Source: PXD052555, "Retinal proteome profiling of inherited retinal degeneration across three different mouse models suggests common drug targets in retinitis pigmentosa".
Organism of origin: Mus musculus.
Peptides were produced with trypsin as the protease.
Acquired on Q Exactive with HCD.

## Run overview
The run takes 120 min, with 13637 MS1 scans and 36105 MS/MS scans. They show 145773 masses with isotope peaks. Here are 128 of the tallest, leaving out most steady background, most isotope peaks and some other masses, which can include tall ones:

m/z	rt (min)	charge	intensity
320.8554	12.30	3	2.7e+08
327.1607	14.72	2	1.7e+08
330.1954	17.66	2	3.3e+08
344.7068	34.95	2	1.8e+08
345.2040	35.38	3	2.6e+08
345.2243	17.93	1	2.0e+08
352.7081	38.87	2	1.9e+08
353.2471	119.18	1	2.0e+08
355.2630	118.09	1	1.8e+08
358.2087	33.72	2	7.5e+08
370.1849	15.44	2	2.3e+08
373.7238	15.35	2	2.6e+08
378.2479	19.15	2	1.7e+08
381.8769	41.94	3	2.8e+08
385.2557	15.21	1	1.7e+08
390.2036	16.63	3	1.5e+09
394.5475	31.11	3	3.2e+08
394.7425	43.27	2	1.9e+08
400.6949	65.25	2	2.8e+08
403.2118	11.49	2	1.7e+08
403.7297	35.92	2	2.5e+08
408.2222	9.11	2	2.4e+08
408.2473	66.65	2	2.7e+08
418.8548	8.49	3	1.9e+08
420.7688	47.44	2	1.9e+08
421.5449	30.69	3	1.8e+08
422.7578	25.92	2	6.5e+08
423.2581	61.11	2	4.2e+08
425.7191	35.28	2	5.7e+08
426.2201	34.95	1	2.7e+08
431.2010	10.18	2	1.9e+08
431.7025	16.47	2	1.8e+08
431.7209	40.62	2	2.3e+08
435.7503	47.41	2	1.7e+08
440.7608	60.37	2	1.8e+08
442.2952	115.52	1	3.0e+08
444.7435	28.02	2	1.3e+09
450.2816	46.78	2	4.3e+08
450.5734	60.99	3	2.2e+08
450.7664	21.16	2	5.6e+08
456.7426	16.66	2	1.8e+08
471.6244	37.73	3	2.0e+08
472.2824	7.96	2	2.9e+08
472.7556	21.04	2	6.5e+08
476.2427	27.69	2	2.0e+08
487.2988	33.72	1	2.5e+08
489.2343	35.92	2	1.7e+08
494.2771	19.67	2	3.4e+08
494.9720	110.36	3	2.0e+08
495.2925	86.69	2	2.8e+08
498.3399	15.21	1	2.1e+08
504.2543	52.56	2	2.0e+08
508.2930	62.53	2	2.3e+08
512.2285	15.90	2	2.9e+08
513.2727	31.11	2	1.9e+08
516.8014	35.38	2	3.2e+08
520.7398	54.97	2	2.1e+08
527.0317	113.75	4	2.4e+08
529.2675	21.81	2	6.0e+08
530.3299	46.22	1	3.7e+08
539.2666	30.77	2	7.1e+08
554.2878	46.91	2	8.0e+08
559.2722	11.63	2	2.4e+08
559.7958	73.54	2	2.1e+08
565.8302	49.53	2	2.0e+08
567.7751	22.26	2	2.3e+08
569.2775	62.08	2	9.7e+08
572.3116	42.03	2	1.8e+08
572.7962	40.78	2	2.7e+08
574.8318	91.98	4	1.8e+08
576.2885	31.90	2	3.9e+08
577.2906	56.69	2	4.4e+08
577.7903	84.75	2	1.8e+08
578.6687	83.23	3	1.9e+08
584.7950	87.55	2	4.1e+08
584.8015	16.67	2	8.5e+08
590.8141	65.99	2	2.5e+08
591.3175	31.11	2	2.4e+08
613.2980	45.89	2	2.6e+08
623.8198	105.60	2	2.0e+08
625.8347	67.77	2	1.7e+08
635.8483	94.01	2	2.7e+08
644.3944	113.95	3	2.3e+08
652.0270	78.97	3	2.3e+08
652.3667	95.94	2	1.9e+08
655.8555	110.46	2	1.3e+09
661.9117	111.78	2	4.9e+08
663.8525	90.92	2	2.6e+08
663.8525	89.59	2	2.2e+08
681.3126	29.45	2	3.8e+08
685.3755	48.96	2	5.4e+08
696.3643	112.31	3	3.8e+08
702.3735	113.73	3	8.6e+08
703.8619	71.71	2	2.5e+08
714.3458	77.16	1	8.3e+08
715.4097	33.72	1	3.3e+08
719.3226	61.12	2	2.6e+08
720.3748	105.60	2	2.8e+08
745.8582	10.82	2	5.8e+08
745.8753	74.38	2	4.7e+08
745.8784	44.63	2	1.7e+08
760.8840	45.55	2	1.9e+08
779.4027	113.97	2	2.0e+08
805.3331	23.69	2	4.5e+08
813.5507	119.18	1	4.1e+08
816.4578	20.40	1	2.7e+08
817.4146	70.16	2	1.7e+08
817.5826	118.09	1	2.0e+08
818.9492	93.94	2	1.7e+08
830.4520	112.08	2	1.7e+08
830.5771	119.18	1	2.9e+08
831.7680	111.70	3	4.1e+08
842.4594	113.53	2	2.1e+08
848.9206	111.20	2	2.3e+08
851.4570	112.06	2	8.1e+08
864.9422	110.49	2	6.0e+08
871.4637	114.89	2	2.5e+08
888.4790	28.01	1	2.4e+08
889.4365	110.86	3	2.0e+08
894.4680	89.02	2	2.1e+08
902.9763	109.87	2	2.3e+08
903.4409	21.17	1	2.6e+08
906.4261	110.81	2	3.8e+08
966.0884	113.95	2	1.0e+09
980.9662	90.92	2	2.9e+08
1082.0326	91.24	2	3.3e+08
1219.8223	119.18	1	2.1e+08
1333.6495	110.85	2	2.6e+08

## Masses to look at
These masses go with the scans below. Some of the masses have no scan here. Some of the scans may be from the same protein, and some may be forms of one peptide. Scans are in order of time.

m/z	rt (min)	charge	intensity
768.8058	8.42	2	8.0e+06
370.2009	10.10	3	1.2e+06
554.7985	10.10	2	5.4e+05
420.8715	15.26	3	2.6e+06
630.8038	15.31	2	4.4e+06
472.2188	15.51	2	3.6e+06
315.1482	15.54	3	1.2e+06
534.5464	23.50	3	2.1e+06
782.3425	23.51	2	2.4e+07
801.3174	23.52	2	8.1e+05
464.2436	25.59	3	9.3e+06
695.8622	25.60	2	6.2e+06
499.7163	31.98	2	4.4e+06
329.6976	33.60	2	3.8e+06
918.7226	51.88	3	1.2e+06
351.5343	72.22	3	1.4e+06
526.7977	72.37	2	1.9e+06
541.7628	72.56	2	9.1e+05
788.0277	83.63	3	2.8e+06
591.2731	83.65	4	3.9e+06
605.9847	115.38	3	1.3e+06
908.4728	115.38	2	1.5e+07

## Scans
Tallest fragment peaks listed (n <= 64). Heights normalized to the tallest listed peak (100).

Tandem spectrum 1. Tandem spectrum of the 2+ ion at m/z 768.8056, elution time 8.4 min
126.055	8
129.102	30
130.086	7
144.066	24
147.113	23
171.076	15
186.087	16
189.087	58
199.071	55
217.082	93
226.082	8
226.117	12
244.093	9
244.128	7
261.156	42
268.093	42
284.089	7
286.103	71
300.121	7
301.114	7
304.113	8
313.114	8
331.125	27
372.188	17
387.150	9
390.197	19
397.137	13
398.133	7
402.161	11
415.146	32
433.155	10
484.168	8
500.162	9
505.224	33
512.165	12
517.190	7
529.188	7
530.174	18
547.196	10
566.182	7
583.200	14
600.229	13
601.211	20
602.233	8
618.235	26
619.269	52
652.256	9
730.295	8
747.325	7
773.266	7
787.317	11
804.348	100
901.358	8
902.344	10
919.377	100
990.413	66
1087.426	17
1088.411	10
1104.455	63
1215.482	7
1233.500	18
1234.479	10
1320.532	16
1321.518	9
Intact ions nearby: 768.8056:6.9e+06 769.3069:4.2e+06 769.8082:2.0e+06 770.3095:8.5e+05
Identified fragments: 129.102 [y1-H2O] | 130.086 [y1-NH3] | 147.113 [y1] | 186.087 [int. NA] | 189.087 [a2] | 199.071 [b2-H2O] | 217.082 [b2] | 226.082 [int. EN-H2O] | 244.093 [int. EN] | 244.128 [y2-NH3] | 261.156 [y2] | 286.103 [b3-H2O] | 301.114 [int. NAD] | 304.113 [b3] | 313.114 [int. SEN-H2O] | 331.125 [int. SEN] | 372.188 [y3-H2O] | 390.197 [y3] | 402.161 [int. SENA] | 415.146 [b4-H2O] | 433.155 [b4] | 505.224 [y4] | 529.188 [b5-H2O] | 530.174 [b5-NH3] | 547.196 [b5] | 600.229 [b6-H2O] | 601.211 [b6-NH3] | 602.233 [y5-NH3] | 618.235 [b6] | 619.269 [y5] | 652.256 [y12-NH3^2+] | 730.295 [y6-NH3] | 747.325 [y6] | 773.266 [b8-NH3] | 787.317 [y7-NH3] | 804.348 [y7] | 901.358 [y8-H2O] | 902.344 [y8-NH3] | 919.377 [y8] | 990.413 [y9] | 1087.426 [y10-NH3] | 1104.455 [y10] | 1215.482 [y11-H2O] | 1233.500 [y11] | 1320.532 [y12]
Shortlist:
1) DTSENADGQNDENK (confidence 99%)
From: Matrin-3 (Matr3, Q8K310)

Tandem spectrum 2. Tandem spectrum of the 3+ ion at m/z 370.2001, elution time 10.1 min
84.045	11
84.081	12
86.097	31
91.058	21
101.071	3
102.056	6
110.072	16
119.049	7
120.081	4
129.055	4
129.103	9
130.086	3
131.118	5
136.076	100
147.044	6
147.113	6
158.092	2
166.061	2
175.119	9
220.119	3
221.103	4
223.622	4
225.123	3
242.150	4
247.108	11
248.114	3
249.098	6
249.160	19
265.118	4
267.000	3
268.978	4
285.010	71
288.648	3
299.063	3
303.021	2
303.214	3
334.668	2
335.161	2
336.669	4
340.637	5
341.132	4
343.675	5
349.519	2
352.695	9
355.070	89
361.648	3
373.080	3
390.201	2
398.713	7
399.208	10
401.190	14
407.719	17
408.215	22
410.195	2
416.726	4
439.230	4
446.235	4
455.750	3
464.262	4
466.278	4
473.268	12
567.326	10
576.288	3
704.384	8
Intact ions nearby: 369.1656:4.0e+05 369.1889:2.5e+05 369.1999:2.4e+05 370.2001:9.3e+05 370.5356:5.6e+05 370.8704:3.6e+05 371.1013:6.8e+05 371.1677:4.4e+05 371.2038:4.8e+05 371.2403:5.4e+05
Identified fragments: 84.045 [immonium Q-NH3] | 84.081 [immonium K-NH3] | 86.097 [immonium L/I] | 101.071 [immonium Q] | 110.072 [immonium H] | 129.103 [y1-H2O] | 130.086 [y1-NH3] | 136.076 [immonium Y] | 147.113 [y1] | 242.150 [int. IQ] | 247.108 [int. TY-H2O] | 249.160 [a2] | 265.118 [int. TY] | 303.214 [y2] | 352.695 [y5^2+] | 407.719 [y6-H2O^2+] | 408.215 [y6-NH3^2+] | 416.726 [y6^2+] | 464.262 [y7-H2O^2+] | 466.278 [y3] | 473.268 [y7^2+] | 567.326 [y4] | 704.384 [y5]
Shortlist:
1) YIQHTYRK (confidence 99%)
From: Rho GDP-dissociation inhibitor 1 (Arhgdia, Q99PT1)

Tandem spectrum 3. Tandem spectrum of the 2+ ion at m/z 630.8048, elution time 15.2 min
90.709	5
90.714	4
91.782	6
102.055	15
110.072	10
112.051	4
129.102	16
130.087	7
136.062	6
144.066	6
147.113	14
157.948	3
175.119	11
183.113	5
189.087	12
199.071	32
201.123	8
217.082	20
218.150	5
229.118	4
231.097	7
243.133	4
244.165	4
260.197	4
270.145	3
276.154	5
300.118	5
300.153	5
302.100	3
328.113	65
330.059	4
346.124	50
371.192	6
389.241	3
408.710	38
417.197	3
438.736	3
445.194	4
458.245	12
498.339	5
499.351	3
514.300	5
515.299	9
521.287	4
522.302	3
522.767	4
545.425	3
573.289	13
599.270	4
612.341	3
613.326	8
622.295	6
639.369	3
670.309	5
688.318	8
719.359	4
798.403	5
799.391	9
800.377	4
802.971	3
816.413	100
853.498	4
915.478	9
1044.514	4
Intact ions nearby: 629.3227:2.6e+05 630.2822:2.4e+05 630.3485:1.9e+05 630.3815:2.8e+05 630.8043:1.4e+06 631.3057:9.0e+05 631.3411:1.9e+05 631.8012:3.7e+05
Identified fragments: 102.055 [immonium E] | 129.102 [y1-H2O] | 130.087 [y1-NH3] | 147.113 [y1] | 189.087 [a2] | 199.071 [b2-H2O] | 201.123 [y2-NH3] | 217.082 [b2] | 218.150 [y2] | 229.118 [int. EV] | 231.097 [int. TE] | 328.113 [b3-H2O] | 346.124 [b3] | 408.710 [y7^2+] | 417.197 [a4] | 445.194 [b4] | 458.245 [y8^2+] | 522.767 [y9^2+] | 573.289 [y10^2+] | 599.270 [b6] | 622.295 [p-NH3^2+] | 670.309 [int. PGRC(+57.02)QA] | 719.359 [y6] | 799.391 [y7-NH3] | 816.413 [y7] | 915.478 [y8] | 1044.514 [y9]
Shortlist:
1) DTEVPGRC(+57.02)QAK (confidence 99%)
From: Rod outer segment membrane protein 1 (Rom1, P32958)

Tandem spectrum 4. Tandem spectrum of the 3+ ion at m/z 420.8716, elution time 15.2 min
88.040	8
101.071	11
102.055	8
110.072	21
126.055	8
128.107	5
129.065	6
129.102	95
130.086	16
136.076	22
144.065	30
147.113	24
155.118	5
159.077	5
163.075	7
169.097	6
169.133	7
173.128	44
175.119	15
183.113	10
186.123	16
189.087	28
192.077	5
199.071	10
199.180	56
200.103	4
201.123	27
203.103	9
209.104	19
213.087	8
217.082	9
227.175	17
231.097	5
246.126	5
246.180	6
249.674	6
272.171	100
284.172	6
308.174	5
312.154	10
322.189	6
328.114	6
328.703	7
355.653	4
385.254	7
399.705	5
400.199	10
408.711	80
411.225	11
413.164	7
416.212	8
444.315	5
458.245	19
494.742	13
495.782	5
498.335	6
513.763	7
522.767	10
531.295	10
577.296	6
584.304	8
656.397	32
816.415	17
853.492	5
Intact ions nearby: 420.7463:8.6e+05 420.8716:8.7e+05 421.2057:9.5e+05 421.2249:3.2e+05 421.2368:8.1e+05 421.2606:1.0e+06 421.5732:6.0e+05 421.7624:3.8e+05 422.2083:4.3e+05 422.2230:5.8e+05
The same neutral mass as scan 3, in a different charge state and at about the same time. Recurring here: that scan's b2, y1, y7, y7^2+, y8^2+ and y9^2+.
Identified fragments: 88.040 [a1] | 101.071 [immonium Q] | 102.055 [immonium E] | 129.102 [y1-H2O] | 130.086 [y1-NH3] | 147.113 [y1] | 189.087 [a2] | 199.071 [b2-H2O] | 201.123 [y2-NH3] | 217.082 [b2] | 328.114 [b3-H2O] | 400.199 [y7-NH3^2+] | 408.711 [y7^2+] | 458.245 [y8^2+] | 513.763 [y9-H2O^2+] | 522.767 [y9^2+] | 816.415 [y7]
Shortlist:
1) DTEVPGRC(+57.02)QAK (confidence 90%)
From: Rod outer segment membrane protein 1 (Rom1, P32958)

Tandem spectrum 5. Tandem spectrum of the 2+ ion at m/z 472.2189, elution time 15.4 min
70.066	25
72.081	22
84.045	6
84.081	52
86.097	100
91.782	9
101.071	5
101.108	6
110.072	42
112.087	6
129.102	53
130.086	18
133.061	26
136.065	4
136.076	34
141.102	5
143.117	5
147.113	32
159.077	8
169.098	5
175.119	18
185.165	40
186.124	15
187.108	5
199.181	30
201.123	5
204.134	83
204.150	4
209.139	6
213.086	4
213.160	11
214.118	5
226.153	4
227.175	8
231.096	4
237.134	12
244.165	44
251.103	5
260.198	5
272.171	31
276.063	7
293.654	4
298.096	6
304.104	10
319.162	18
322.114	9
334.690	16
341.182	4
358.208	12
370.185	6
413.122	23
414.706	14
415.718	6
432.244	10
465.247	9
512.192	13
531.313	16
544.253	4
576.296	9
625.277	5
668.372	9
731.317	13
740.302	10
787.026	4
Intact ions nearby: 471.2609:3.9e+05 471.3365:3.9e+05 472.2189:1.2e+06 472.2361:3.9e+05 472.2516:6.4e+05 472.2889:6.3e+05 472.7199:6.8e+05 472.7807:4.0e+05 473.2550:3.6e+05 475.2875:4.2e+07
Identified fragments: 72.081 [immonium V] | 84.081 [immonium K-NH3] | 86.097 [immonium L/I] | 101.108 [immonium K] | 110.072 [immonium H] | 129.102 [y1-H2O] | 130.086 [y1-NH3] | 147.113 [y1] | 185.165 [int. VI-CO] | 186.124 [y2-H2O] | 187.108 [y2-NH3] | 204.134 [y2] | 209.139 [int. HV-CO] | 213.160 [int. VI] | 237.134 [int. HV] | 276.063 [b2] | 298.096 [int. C(+57.02)H] | 319.162 [y3] | 334.690 [y6^2+] | 413.122 [b3] | 414.706 [y7^2+] | 432.244 [y4] | 465.247 [int. HVID] | 512.192 [b4] | 531.313 [y5] | 625.277 [b5] | 668.372 [y6] | 740.302 [b6]
Shortlist:
1) DC(+57.02)HVIDGK (confidence 99%)
From: Tubulin polymerization-promoting protein (Tppp, Q7TQD2)

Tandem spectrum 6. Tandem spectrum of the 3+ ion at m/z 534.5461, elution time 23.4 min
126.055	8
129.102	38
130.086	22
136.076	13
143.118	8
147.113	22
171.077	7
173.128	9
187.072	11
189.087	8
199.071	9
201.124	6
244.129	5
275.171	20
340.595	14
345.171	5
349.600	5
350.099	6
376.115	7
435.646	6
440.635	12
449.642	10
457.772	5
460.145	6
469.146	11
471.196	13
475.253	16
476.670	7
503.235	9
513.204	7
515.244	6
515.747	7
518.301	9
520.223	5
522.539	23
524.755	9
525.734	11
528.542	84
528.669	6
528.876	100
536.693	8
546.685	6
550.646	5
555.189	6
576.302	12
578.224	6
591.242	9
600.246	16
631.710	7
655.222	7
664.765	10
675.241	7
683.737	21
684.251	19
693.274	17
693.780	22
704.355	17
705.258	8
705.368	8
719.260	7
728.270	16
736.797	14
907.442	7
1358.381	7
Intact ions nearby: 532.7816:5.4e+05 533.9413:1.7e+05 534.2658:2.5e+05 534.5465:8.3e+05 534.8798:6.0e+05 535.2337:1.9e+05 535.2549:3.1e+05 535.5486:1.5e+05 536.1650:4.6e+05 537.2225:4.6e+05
Identified fragments: 129.102 [y1-H2O] | 130.086 [y1-NH3] | 147.113 [y1] | 187.072 [int. GE] | 189.087 [a2] | 199.071 [b2-H2O] | 201.124 [y2-NH3] | 244.129 [int. ATA] | 275.171 [y3] | 475.253 [y5] | 528.542 [p-H2O^3+] | 528.876 [p-NH3^3+] | 576.302 [y6] | 591.242 [y13-H2O^2+] | 600.246 [y13^2+] | 664.765 [y14^2+] | 693.274 [y15^2+] | 693.780 [y15^2+ iso1] | 704.355 [y8] | 728.270 [y16-NH3^2+] | 736.797 [y16^2+]
Shortlist:
1) ESGEGAEAEGATAEGAK and a calcium ion in place of two protons (+37.947 Da), position not fixed by the fragments (confidence 90%)
From: Myristoylated alanine-rich C-kinase substrate (Marcks, P26645)

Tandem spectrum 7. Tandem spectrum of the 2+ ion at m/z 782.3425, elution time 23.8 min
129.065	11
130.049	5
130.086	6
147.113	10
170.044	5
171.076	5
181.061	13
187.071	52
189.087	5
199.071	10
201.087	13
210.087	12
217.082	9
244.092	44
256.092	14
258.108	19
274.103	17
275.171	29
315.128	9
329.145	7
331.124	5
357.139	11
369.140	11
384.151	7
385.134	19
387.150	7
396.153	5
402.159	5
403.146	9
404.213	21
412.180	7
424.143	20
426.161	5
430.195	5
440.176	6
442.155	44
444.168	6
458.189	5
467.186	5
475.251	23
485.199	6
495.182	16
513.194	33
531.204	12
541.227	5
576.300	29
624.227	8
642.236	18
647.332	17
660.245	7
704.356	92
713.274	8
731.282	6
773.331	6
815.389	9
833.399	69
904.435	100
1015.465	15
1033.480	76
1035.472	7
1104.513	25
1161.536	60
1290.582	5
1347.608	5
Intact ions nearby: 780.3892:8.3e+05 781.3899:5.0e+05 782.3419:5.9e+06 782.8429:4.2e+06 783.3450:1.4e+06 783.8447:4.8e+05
Against scan 6, this peptide measures about 37.95 Da lighter. The peaks in common include that scan's y1, y3, y5, y6 and y8.
Identified fragments: 129.065 [int. GA] | 130.086 [y1-NH3] | 147.113 [y1] | 187.071 [int. GE] | 189.087 [a2] | 199.071 [b2-H2O] | 201.087 [int. AE] | 217.082 [b2] | 244.092 [int. GEG] | 256.092 [b3-H2O] | 258.108 [int. EGA] | 274.103 [b3] | 275.171 [y3] | 315.128 [int. GEGA] | 329.145 [int. GAEA] | 331.124 [int. SGEG] | 385.134 [b4-H2O] | 387.150 [int. EGAE] | 403.146 [b4] | 404.213 [y4] | 442.155 [b5-H2O] | 475.251 [y5] | 513.194 [b6-H2O] | 531.204 [b6] | 576.300 [y6] | 642.236 [b7-H2O] | 647.332 [y7] | 660.245 [b7] | 704.356 [y8] | 713.274 [b8-H2O] | 731.282 [b8] | 773.331 [p-H2O^2+] | 815.389 [y9-H2O] | 833.399 [y9] | 904.435 [y10] | 1015.465 [y11-H2O] | 1033.480 [y11] | 1104.513 [y12] | 1161.536 [y13] | 1290.582 [y14] | 1347.608 [y15]
Shortlist:
1) ESGEGAEAEGATAEGAK (confidence 99%)
From: Myristoylated alanine-rich C-kinase substrate (Marcks, P26645)

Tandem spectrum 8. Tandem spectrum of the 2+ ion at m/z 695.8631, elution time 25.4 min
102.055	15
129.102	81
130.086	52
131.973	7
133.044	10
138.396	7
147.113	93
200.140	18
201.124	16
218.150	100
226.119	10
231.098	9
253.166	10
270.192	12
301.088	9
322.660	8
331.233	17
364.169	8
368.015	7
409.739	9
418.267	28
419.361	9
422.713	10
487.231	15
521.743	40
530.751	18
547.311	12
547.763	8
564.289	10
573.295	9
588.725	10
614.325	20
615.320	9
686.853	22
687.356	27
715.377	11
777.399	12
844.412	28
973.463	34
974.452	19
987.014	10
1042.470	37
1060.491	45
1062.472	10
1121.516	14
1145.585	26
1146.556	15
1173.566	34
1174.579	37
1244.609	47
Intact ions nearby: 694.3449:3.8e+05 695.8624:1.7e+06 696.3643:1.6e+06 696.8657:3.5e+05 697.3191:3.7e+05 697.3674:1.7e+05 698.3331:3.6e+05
Identified fragments: 102.055 [immonium E] | 129.102 [y1-H2O] | 130.086 [y1-NH3] | 147.113 [y1] | 200.140 [y2-H2O] | 201.124 [y2-NH3] | 218.150 [y2] | 231.098 [int. TE] | 253.166 [b2-NH3] | 270.192 [b2] | 331.233 [y3] | 418.267 [y4] | 422.713 [b7^2+] | 487.231 [b8^2+] | 521.743 [b9-H2O^2+] | 530.751 [b9^2+] | 547.311 [y5] | 614.325 [b5] | 686.853 [p-H2O^2+] | 687.356 [p-NH3^2+] | 715.377 [b6] | 777.399 [y7] | 844.412 [b7] | 973.463 [b8] | 1042.470 [b9-H2O] | 1060.491 [b9] | 1121.516 [y10] | 1145.585 [a10] | 1173.566 [b10] | 1174.579 [b10 iso1] | 1244.609 [b11]
Shortlist:
1) LRNTETEESLAK (confidence 99%)
From: Guanylate kinase (Guk1, Q64520)

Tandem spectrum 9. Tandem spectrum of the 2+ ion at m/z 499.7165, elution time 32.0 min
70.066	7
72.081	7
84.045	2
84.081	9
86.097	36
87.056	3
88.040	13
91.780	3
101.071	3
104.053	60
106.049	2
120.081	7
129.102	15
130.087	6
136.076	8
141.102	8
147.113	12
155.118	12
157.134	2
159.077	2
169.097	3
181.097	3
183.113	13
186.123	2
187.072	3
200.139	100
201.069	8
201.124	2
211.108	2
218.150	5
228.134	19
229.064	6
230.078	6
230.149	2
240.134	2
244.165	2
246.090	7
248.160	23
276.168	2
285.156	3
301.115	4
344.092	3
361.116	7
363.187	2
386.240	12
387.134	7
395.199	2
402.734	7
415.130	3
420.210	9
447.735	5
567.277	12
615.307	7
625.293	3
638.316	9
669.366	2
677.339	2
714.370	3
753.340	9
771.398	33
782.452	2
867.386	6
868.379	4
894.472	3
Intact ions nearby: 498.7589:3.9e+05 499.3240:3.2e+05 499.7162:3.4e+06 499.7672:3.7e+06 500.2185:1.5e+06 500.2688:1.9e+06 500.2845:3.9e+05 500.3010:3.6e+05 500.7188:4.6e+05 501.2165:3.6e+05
Identified fragments: 84.081 [immonium K-NH3] | 87.056 [immonium N] | 88.040 [immonium D] | 104.053 [immonium M] | 120.081 [immonium F] | 129.102 [y1-H2O] | 130.087 [y1-NH3] | 147.113 [y1] | 229.064 [b2-NH3] | 230.149 [y2-H2O] | 246.090 [b2] | 248.160 [y2] | 301.115 [int. NDA] | 344.092 [b3-NH3] | 361.116 [b3] | 363.187 [y3] | 415.130 [b4-NH3] | 420.210 [y4] | 567.277 [y5] | 638.316 [y6] | 753.340 [y7] | 867.386 [y8]
Shortlist:
1) MNDAFGDTK (confidence 99%)
From: Transcription intermediary factor 1-beta (Trim28, Q62318)
Looks chimeric with: NIGVDNPAAK, charge 2, m/z 499.77; its peaks: 218.150 [y2] | 228.134 [b2] | 285.156 [b3] | 386.240 [y4] | 615.307 [y6] | 771.398 [y8]

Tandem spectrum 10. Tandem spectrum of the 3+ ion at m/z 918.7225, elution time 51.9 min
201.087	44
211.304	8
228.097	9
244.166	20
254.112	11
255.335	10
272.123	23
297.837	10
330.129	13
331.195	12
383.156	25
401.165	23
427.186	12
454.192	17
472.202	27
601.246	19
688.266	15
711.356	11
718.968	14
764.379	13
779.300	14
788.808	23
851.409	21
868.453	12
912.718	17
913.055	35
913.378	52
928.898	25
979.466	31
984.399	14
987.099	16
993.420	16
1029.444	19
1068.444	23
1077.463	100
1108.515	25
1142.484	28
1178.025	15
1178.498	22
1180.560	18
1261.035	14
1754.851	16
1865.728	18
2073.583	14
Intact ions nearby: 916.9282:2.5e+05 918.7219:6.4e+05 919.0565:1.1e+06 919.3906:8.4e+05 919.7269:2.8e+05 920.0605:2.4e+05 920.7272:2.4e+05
Identified fragments: 201.087 [b2] | 244.166 [y2] | 254.112 [b3-H2O] | 272.123 [b3] | 330.129 [int. EAE] | 331.195 [y3] | 383.156 [b4-H2O] | 401.165 [b4] | 454.192 [b5-H2O] | 472.202 [b5] | 601.246 [b6] | 764.379 [y8] | 851.409 [y9] | 912.718 [p-H2O^3+] | 913.055 [p-NH3^3+] | 928.898 [y20^2+] | 979.466 [y11] | 984.399 [y21-H2O^2+] | 993.420 [y21^2+] | 1068.444 [y23-H2O^2+] | 1077.463 [y23^2+] | 1108.515 [y12]
Shortlist:
1) EAAEAEPAEPSSPAAEAEGASASSTSSPK and a calcium ion in place of two protons (+37.947 Da), position not fixed by the fragments (confidence 40%)
From: Myristoylated alanine-rich C-kinase substrate (Marcks, P26645), if the peptide is right

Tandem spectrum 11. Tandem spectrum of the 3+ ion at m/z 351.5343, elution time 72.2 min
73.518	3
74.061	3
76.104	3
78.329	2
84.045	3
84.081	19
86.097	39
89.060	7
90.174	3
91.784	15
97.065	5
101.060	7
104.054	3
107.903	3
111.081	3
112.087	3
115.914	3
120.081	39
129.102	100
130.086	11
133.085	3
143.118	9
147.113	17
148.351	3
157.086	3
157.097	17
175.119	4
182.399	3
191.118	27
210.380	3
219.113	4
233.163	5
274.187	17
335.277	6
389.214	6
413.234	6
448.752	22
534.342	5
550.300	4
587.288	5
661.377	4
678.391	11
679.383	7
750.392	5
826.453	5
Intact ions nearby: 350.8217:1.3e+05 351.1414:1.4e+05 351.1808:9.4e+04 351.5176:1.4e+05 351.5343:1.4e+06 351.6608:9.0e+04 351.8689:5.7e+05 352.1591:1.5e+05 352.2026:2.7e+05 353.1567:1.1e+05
Identified fragments: 74.061 [y1^2+] | 84.081 [immonium K-NH3] | 86.097 [immonium L/I] | 112.087 [immonium R-NH3] | 120.081 [immonium F] | 129.102 [a2] | 130.086 [y1-NH3] | 147.113 [y1] | 157.097 [b2] | 191.118 [int. AF-CO] | 219.113 [int. AF] | 413.234 [y6^2+] | 448.752 [y7^2+] | 678.391 [y5]
Shortlist:
1) GVAFIRFDK (confidence 95%)
From: ELAV-like protein 1 (Elavl1, P70372)

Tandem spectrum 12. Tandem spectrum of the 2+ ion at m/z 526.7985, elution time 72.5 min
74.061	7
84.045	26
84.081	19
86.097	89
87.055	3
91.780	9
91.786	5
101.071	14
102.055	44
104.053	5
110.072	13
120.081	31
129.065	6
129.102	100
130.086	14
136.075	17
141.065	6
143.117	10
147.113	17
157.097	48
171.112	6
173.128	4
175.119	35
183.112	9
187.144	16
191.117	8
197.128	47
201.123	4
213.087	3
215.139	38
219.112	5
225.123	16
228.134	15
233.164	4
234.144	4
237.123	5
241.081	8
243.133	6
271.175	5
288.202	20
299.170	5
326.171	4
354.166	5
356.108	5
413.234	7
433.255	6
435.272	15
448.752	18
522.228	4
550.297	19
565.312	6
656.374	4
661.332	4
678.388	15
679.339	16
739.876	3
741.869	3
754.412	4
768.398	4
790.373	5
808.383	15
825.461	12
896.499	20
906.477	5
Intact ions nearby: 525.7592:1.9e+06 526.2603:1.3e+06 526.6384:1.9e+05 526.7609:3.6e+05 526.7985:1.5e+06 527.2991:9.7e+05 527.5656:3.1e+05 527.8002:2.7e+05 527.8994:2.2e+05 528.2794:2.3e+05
The same neutral mass as scan 11, in a different charge state and at about the same time. Shared peaks include that scan's b2, y1, y5, y6^2+ and y7^2+.
Identified fragments: 84.081 [immonium K-NH3] | 86.097 [immonium L/I] | 120.081 [immonium F] | 129.102 [a2] | 130.086 [y1-NH3] | 143.117 [int. VA-CO] | 147.113 [y1] | 157.097 [b2] | 171.112 [int. VA] | 191.117 [int. AF-CO] | 219.112 [int. AF] | 228.134 [b3] | 413.234 [y6^2+] | 448.752 [y7^2+] | 565.312 [y4] | 678.388 [y5] | 825.461 [y6] | 896.499 [y7] | 906.477 [b8]
Shortlist:
1) GVAFIRFDK (confidence 99%)
From: ELAV-like protein 1 (Elavl1, P70372)
Looks chimeric with: ELEEDFIR, charge 2, m/z 525.76; its peaks: 175.119 [y1] | 243.133 [b2] | 288.202 [y2] | 435.272 [y3] | 550.297 [y4] | 679.339 [y5] | 808.383 [y6]

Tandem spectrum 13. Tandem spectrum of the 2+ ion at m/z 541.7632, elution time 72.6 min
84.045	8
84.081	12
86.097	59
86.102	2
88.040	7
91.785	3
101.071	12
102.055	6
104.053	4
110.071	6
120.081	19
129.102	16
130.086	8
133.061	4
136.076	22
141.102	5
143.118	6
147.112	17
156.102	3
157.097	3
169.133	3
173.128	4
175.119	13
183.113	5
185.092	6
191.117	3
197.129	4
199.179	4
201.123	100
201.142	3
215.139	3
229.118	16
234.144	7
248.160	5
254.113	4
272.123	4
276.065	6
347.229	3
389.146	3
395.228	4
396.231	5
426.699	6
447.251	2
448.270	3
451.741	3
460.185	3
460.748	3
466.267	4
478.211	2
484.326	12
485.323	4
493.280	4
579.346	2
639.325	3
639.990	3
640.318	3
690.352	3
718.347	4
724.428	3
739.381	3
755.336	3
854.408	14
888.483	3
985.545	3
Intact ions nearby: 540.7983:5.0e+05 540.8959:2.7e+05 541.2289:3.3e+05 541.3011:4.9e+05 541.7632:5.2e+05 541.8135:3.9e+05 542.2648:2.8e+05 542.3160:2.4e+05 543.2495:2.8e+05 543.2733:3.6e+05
Identified fragments: 84.081 [immonium K-NH3] | 86.097 [immonium L/I] | 88.040 [a1] | 120.081 [immonium F] | 129.102 [y1-H2O] | 130.086 [y1-NH3] | 147.112 [y1] | 201.123 [a2] | 229.118 [b2] | 248.160 [y2] | 276.065 [int. DC(+57.02)] | 389.146 [int. IDC(+57.02)] | 395.228 [y3] | 460.185 [int. DC(+57.02)IA] | 466.267 [y4] | 579.346 [y5] | 739.381 [y6] | 854.408 [y7]
Shortlist:
1) DIDC(+57.02)IAFTK (confidence 99%)
From: tRNA N6-adenosine threonylcarbamoyltransferase (Osgep, Q8BWU5)

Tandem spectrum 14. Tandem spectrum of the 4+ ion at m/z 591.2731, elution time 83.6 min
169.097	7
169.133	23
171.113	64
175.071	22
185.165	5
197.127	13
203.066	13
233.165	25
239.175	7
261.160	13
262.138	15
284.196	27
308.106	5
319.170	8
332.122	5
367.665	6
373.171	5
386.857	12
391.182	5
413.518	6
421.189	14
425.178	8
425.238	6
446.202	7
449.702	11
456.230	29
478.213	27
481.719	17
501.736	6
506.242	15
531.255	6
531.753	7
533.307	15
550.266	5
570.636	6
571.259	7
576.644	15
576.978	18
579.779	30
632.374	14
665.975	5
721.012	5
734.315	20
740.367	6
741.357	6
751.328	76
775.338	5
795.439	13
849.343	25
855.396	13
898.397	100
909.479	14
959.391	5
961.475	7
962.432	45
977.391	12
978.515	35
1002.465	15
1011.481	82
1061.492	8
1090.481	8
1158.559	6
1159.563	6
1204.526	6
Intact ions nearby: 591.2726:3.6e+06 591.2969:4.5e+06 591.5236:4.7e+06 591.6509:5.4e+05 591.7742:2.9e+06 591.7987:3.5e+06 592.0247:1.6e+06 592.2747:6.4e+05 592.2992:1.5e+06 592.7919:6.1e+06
Identified fragments: 175.071 [a2] | 203.066 [b2] | 319.170 [y3] | 332.122 [b3-H2O] | 367.665 [y6^2+] | 386.857 [y10^3+] | 425.178 [y7^2+] | 425.238 [int. PVLD] | 456.230 [y4] | 481.719 [y8^2+] | 531.255 [y9^2+] | 531.753 [y9^2+ iso1] | 571.259 [y5] | 579.779 [y10^2+] | 734.315 [y6] | 849.343 [y7] | 959.391 [b9-H2O] | 962.432 [y8] | 977.391 [b9] | 1061.492 [y9] | 1090.481 [b10] | 1158.559 [y10] | 1159.563 [y10 iso1] | 1204.526 [b11]
Shortlist:
1) DSFDDRGPSLNPVLDYDHGSR (confidence 99%)
From: Matrin-3 (Matr3, Q8K310)
Looks chimeric with: AVLFC(+57.02)LSEDK, charge 2, m/z 591.30; its peaks: 171.113 [b2] | 262.138 [y2] | 284.196 [b3] | 391.182 [y3] | 478.213 [y4] | 751.328 [y6] | 898.397 [y7] | 1011.481 [y8]

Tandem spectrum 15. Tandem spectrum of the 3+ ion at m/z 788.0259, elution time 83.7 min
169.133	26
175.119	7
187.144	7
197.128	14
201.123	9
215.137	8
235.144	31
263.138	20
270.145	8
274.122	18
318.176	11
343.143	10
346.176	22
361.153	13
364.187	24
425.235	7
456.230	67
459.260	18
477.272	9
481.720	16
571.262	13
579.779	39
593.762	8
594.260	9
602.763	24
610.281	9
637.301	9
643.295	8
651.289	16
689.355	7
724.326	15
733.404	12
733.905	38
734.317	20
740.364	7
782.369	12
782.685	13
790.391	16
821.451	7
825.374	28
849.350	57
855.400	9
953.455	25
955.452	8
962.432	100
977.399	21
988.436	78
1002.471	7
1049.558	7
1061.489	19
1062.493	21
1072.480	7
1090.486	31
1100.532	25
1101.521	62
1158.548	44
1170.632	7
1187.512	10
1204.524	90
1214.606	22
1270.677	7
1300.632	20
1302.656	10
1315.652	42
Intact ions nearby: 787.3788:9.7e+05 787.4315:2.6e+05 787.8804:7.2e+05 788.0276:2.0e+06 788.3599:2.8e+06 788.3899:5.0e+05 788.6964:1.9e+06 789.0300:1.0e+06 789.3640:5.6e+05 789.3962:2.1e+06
The same neutral mass as scan 14, in a different charge state and at about the same time. Shared peaks include scan 14's y5, y6, y7, y8, y8^2+, y9, y10 and y10^2+.
Identified fragments: 169.133 [int. PV-CO] | 175.119 [y1] | 197.128 [int. PV] | 201.123 [int. SL] | 456.230 [y4] | 481.720 [y8^2+] | 571.262 [y5] | 579.779 [y10^2+] | 593.762 [b11-H2O^2+] | 594.260 [b11-NH3^2+] | 602.763 [b11^2+] | 651.289 [b12^2+] | 734.317 [y6] | 849.350 [y7] | 962.432 [y8] | 977.399 [b9] | 1061.489 [y9] | 1062.493 [y9 iso1] | 1072.480 [b10-H2O] | 1090.486 [b10] | 1158.548 [y10] | 1187.512 [b11-NH3] | 1204.524 [b11]
Shortlist:
1) DSFDDRGPSLNPVLDYDHGSR (confidence 99%)
From: Matrin-3 (Matr3, Q8K310)
Looks chimeric with: LC(+57.02)SLFYTNEEVAK, charge 2, m/z 787.38; its peaks: 274.122 [b2] | 361.153 [b3] | 790.391 [y7] | 953.455 [y8] | 1100.532 [y9]

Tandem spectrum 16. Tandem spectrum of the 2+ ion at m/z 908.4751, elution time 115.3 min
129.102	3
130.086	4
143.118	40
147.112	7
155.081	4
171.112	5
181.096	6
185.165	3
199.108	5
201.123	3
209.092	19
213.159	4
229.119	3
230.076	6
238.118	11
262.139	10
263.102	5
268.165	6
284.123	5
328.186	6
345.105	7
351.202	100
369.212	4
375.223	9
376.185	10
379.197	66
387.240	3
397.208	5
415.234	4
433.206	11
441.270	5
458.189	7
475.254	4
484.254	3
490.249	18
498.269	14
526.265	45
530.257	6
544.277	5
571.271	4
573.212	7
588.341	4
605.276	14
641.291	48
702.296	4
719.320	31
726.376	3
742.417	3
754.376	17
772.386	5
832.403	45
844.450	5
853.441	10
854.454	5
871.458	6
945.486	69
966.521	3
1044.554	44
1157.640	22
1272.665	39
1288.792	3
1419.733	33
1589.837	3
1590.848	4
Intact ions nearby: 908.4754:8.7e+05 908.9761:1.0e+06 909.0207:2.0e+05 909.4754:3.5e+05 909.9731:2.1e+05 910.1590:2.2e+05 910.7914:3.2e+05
Identified fragments: 129.102 [y1-H2O] | 130.086 [y1-NH3] | 143.118 [int. GL-CO] | 147.112 [y1] | 155.081 [int. PG] | 171.112 [int. GL] | 185.165 [int. LV-CO] | 199.108 [a2] | 201.123 [int. DL-CO] | 209.092 [b2-H2O] | 213.159 [int. LV] | 229.119 [int. DL] | 230.076 [int. ND] | 262.139 [y2] | 263.102 [int. FD] | 268.165 [int. PGL] | 284.123 [b3] | 328.186 [int. DLV] | 345.105 [int. NDD] | 369.212 [a4] | 375.223 [y3] | 376.185 [int. LFD] | 379.197 [b4-H2O] | 397.208 [b4] | 415.234 [int. PGLF] | 433.206 [int. GLFD] | 441.270 [int. DLVI] | 458.189 [int. INDD] | 475.254 [int. FDLV] | 490.249 [y4] | 526.265 [b5-H2O] | 530.257 [int. PGLFD] | 544.277 [b5] | 605.276 [y5] | 641.291 [b6-H2O] | 702.296 [y6-NH3] | 719.320 [y6] | 754.376 [b7-H2O] | 772.386 [b7] | 832.403 [y7] | 853.441 [b8-H2O] | 871.458 [b8] | 945.486 [y8] | 966.521 [b9-H2O] | 1044.554 [y9] | 1157.640 [y10] | 1272.665 [y11] | 1419.733 [y12] | 1589.837 [y14] | 1590.848 [y14 iso1]
Shortlist:
1) EPGLFDLVIINDDLDK (confidence 99%)
From: Guanylate kinase (Guk1, Q64520)

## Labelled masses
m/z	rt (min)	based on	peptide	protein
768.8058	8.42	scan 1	DTSENADGQNDENK	Matr3
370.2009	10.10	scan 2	YIQHTYRK	Arhgdia
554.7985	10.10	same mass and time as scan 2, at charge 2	YIQHTYRK	Arhgdia
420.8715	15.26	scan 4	DTEVPGRC(+57.02)QAK	Rom1
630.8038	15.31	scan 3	DTEVPGRC(+57.02)QAK	Rom1
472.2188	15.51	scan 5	DC(+57.02)HVIDGK	Tppp
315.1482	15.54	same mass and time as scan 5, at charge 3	DC(+57.02)HVIDGK	Tppp
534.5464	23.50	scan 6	ESGEGAEAEGATAEGAK with a calcium ion in place of two protons (+37.947 Da); the site is not settled	Marcks
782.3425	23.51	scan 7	ESGEGAEAEGATAEGAK	Marcks
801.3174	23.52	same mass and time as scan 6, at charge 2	ESGEGAEAEGATAEGAK + a calcium ion in place of two protons (+37.947 Da) (site open)	Marcks
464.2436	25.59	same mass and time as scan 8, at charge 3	LRNTETEESLAK	Guk1
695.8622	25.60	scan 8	LRNTETEESLAK	Guk1
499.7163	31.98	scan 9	MNDAFGDTK	Trim28
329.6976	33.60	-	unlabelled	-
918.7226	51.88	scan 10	EAAEAEPAEPSSPAAEAEGASASSTSSPK, carrying a calcium ion in place of two protons (+37.947 Da) at an undetermined site (only a guess)	Marcks, if the peptide is right
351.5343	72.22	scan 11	GVAFIRFDK	Elavl1
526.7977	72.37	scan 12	GVAFIRFDK	Elavl1
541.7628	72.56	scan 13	DIDC(+57.02)IAFTK	Osgep
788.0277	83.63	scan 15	DSFDDRGPSLNPVLDYDHGSR	Matr3
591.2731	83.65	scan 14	DSFDDRGPSLNPVLDYDHGSR	Matr3
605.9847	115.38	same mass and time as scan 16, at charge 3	EPGLFDLVIINDDLDK	Guk1
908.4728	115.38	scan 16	EPGLFDLVIINDDLDK	Guk1

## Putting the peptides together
- Scans 1, 14 and 15: 2 peptides of Matrin-3 (Matr3, Q8K310). These scans cover residues 187-207 and 756-769 of its 846 residues.
- Scans 8 and 16: 2 peptides of Guanylate kinase (Guk1, Q64520). These scans cover residues 136-147 and 161-176 of its 198 residues.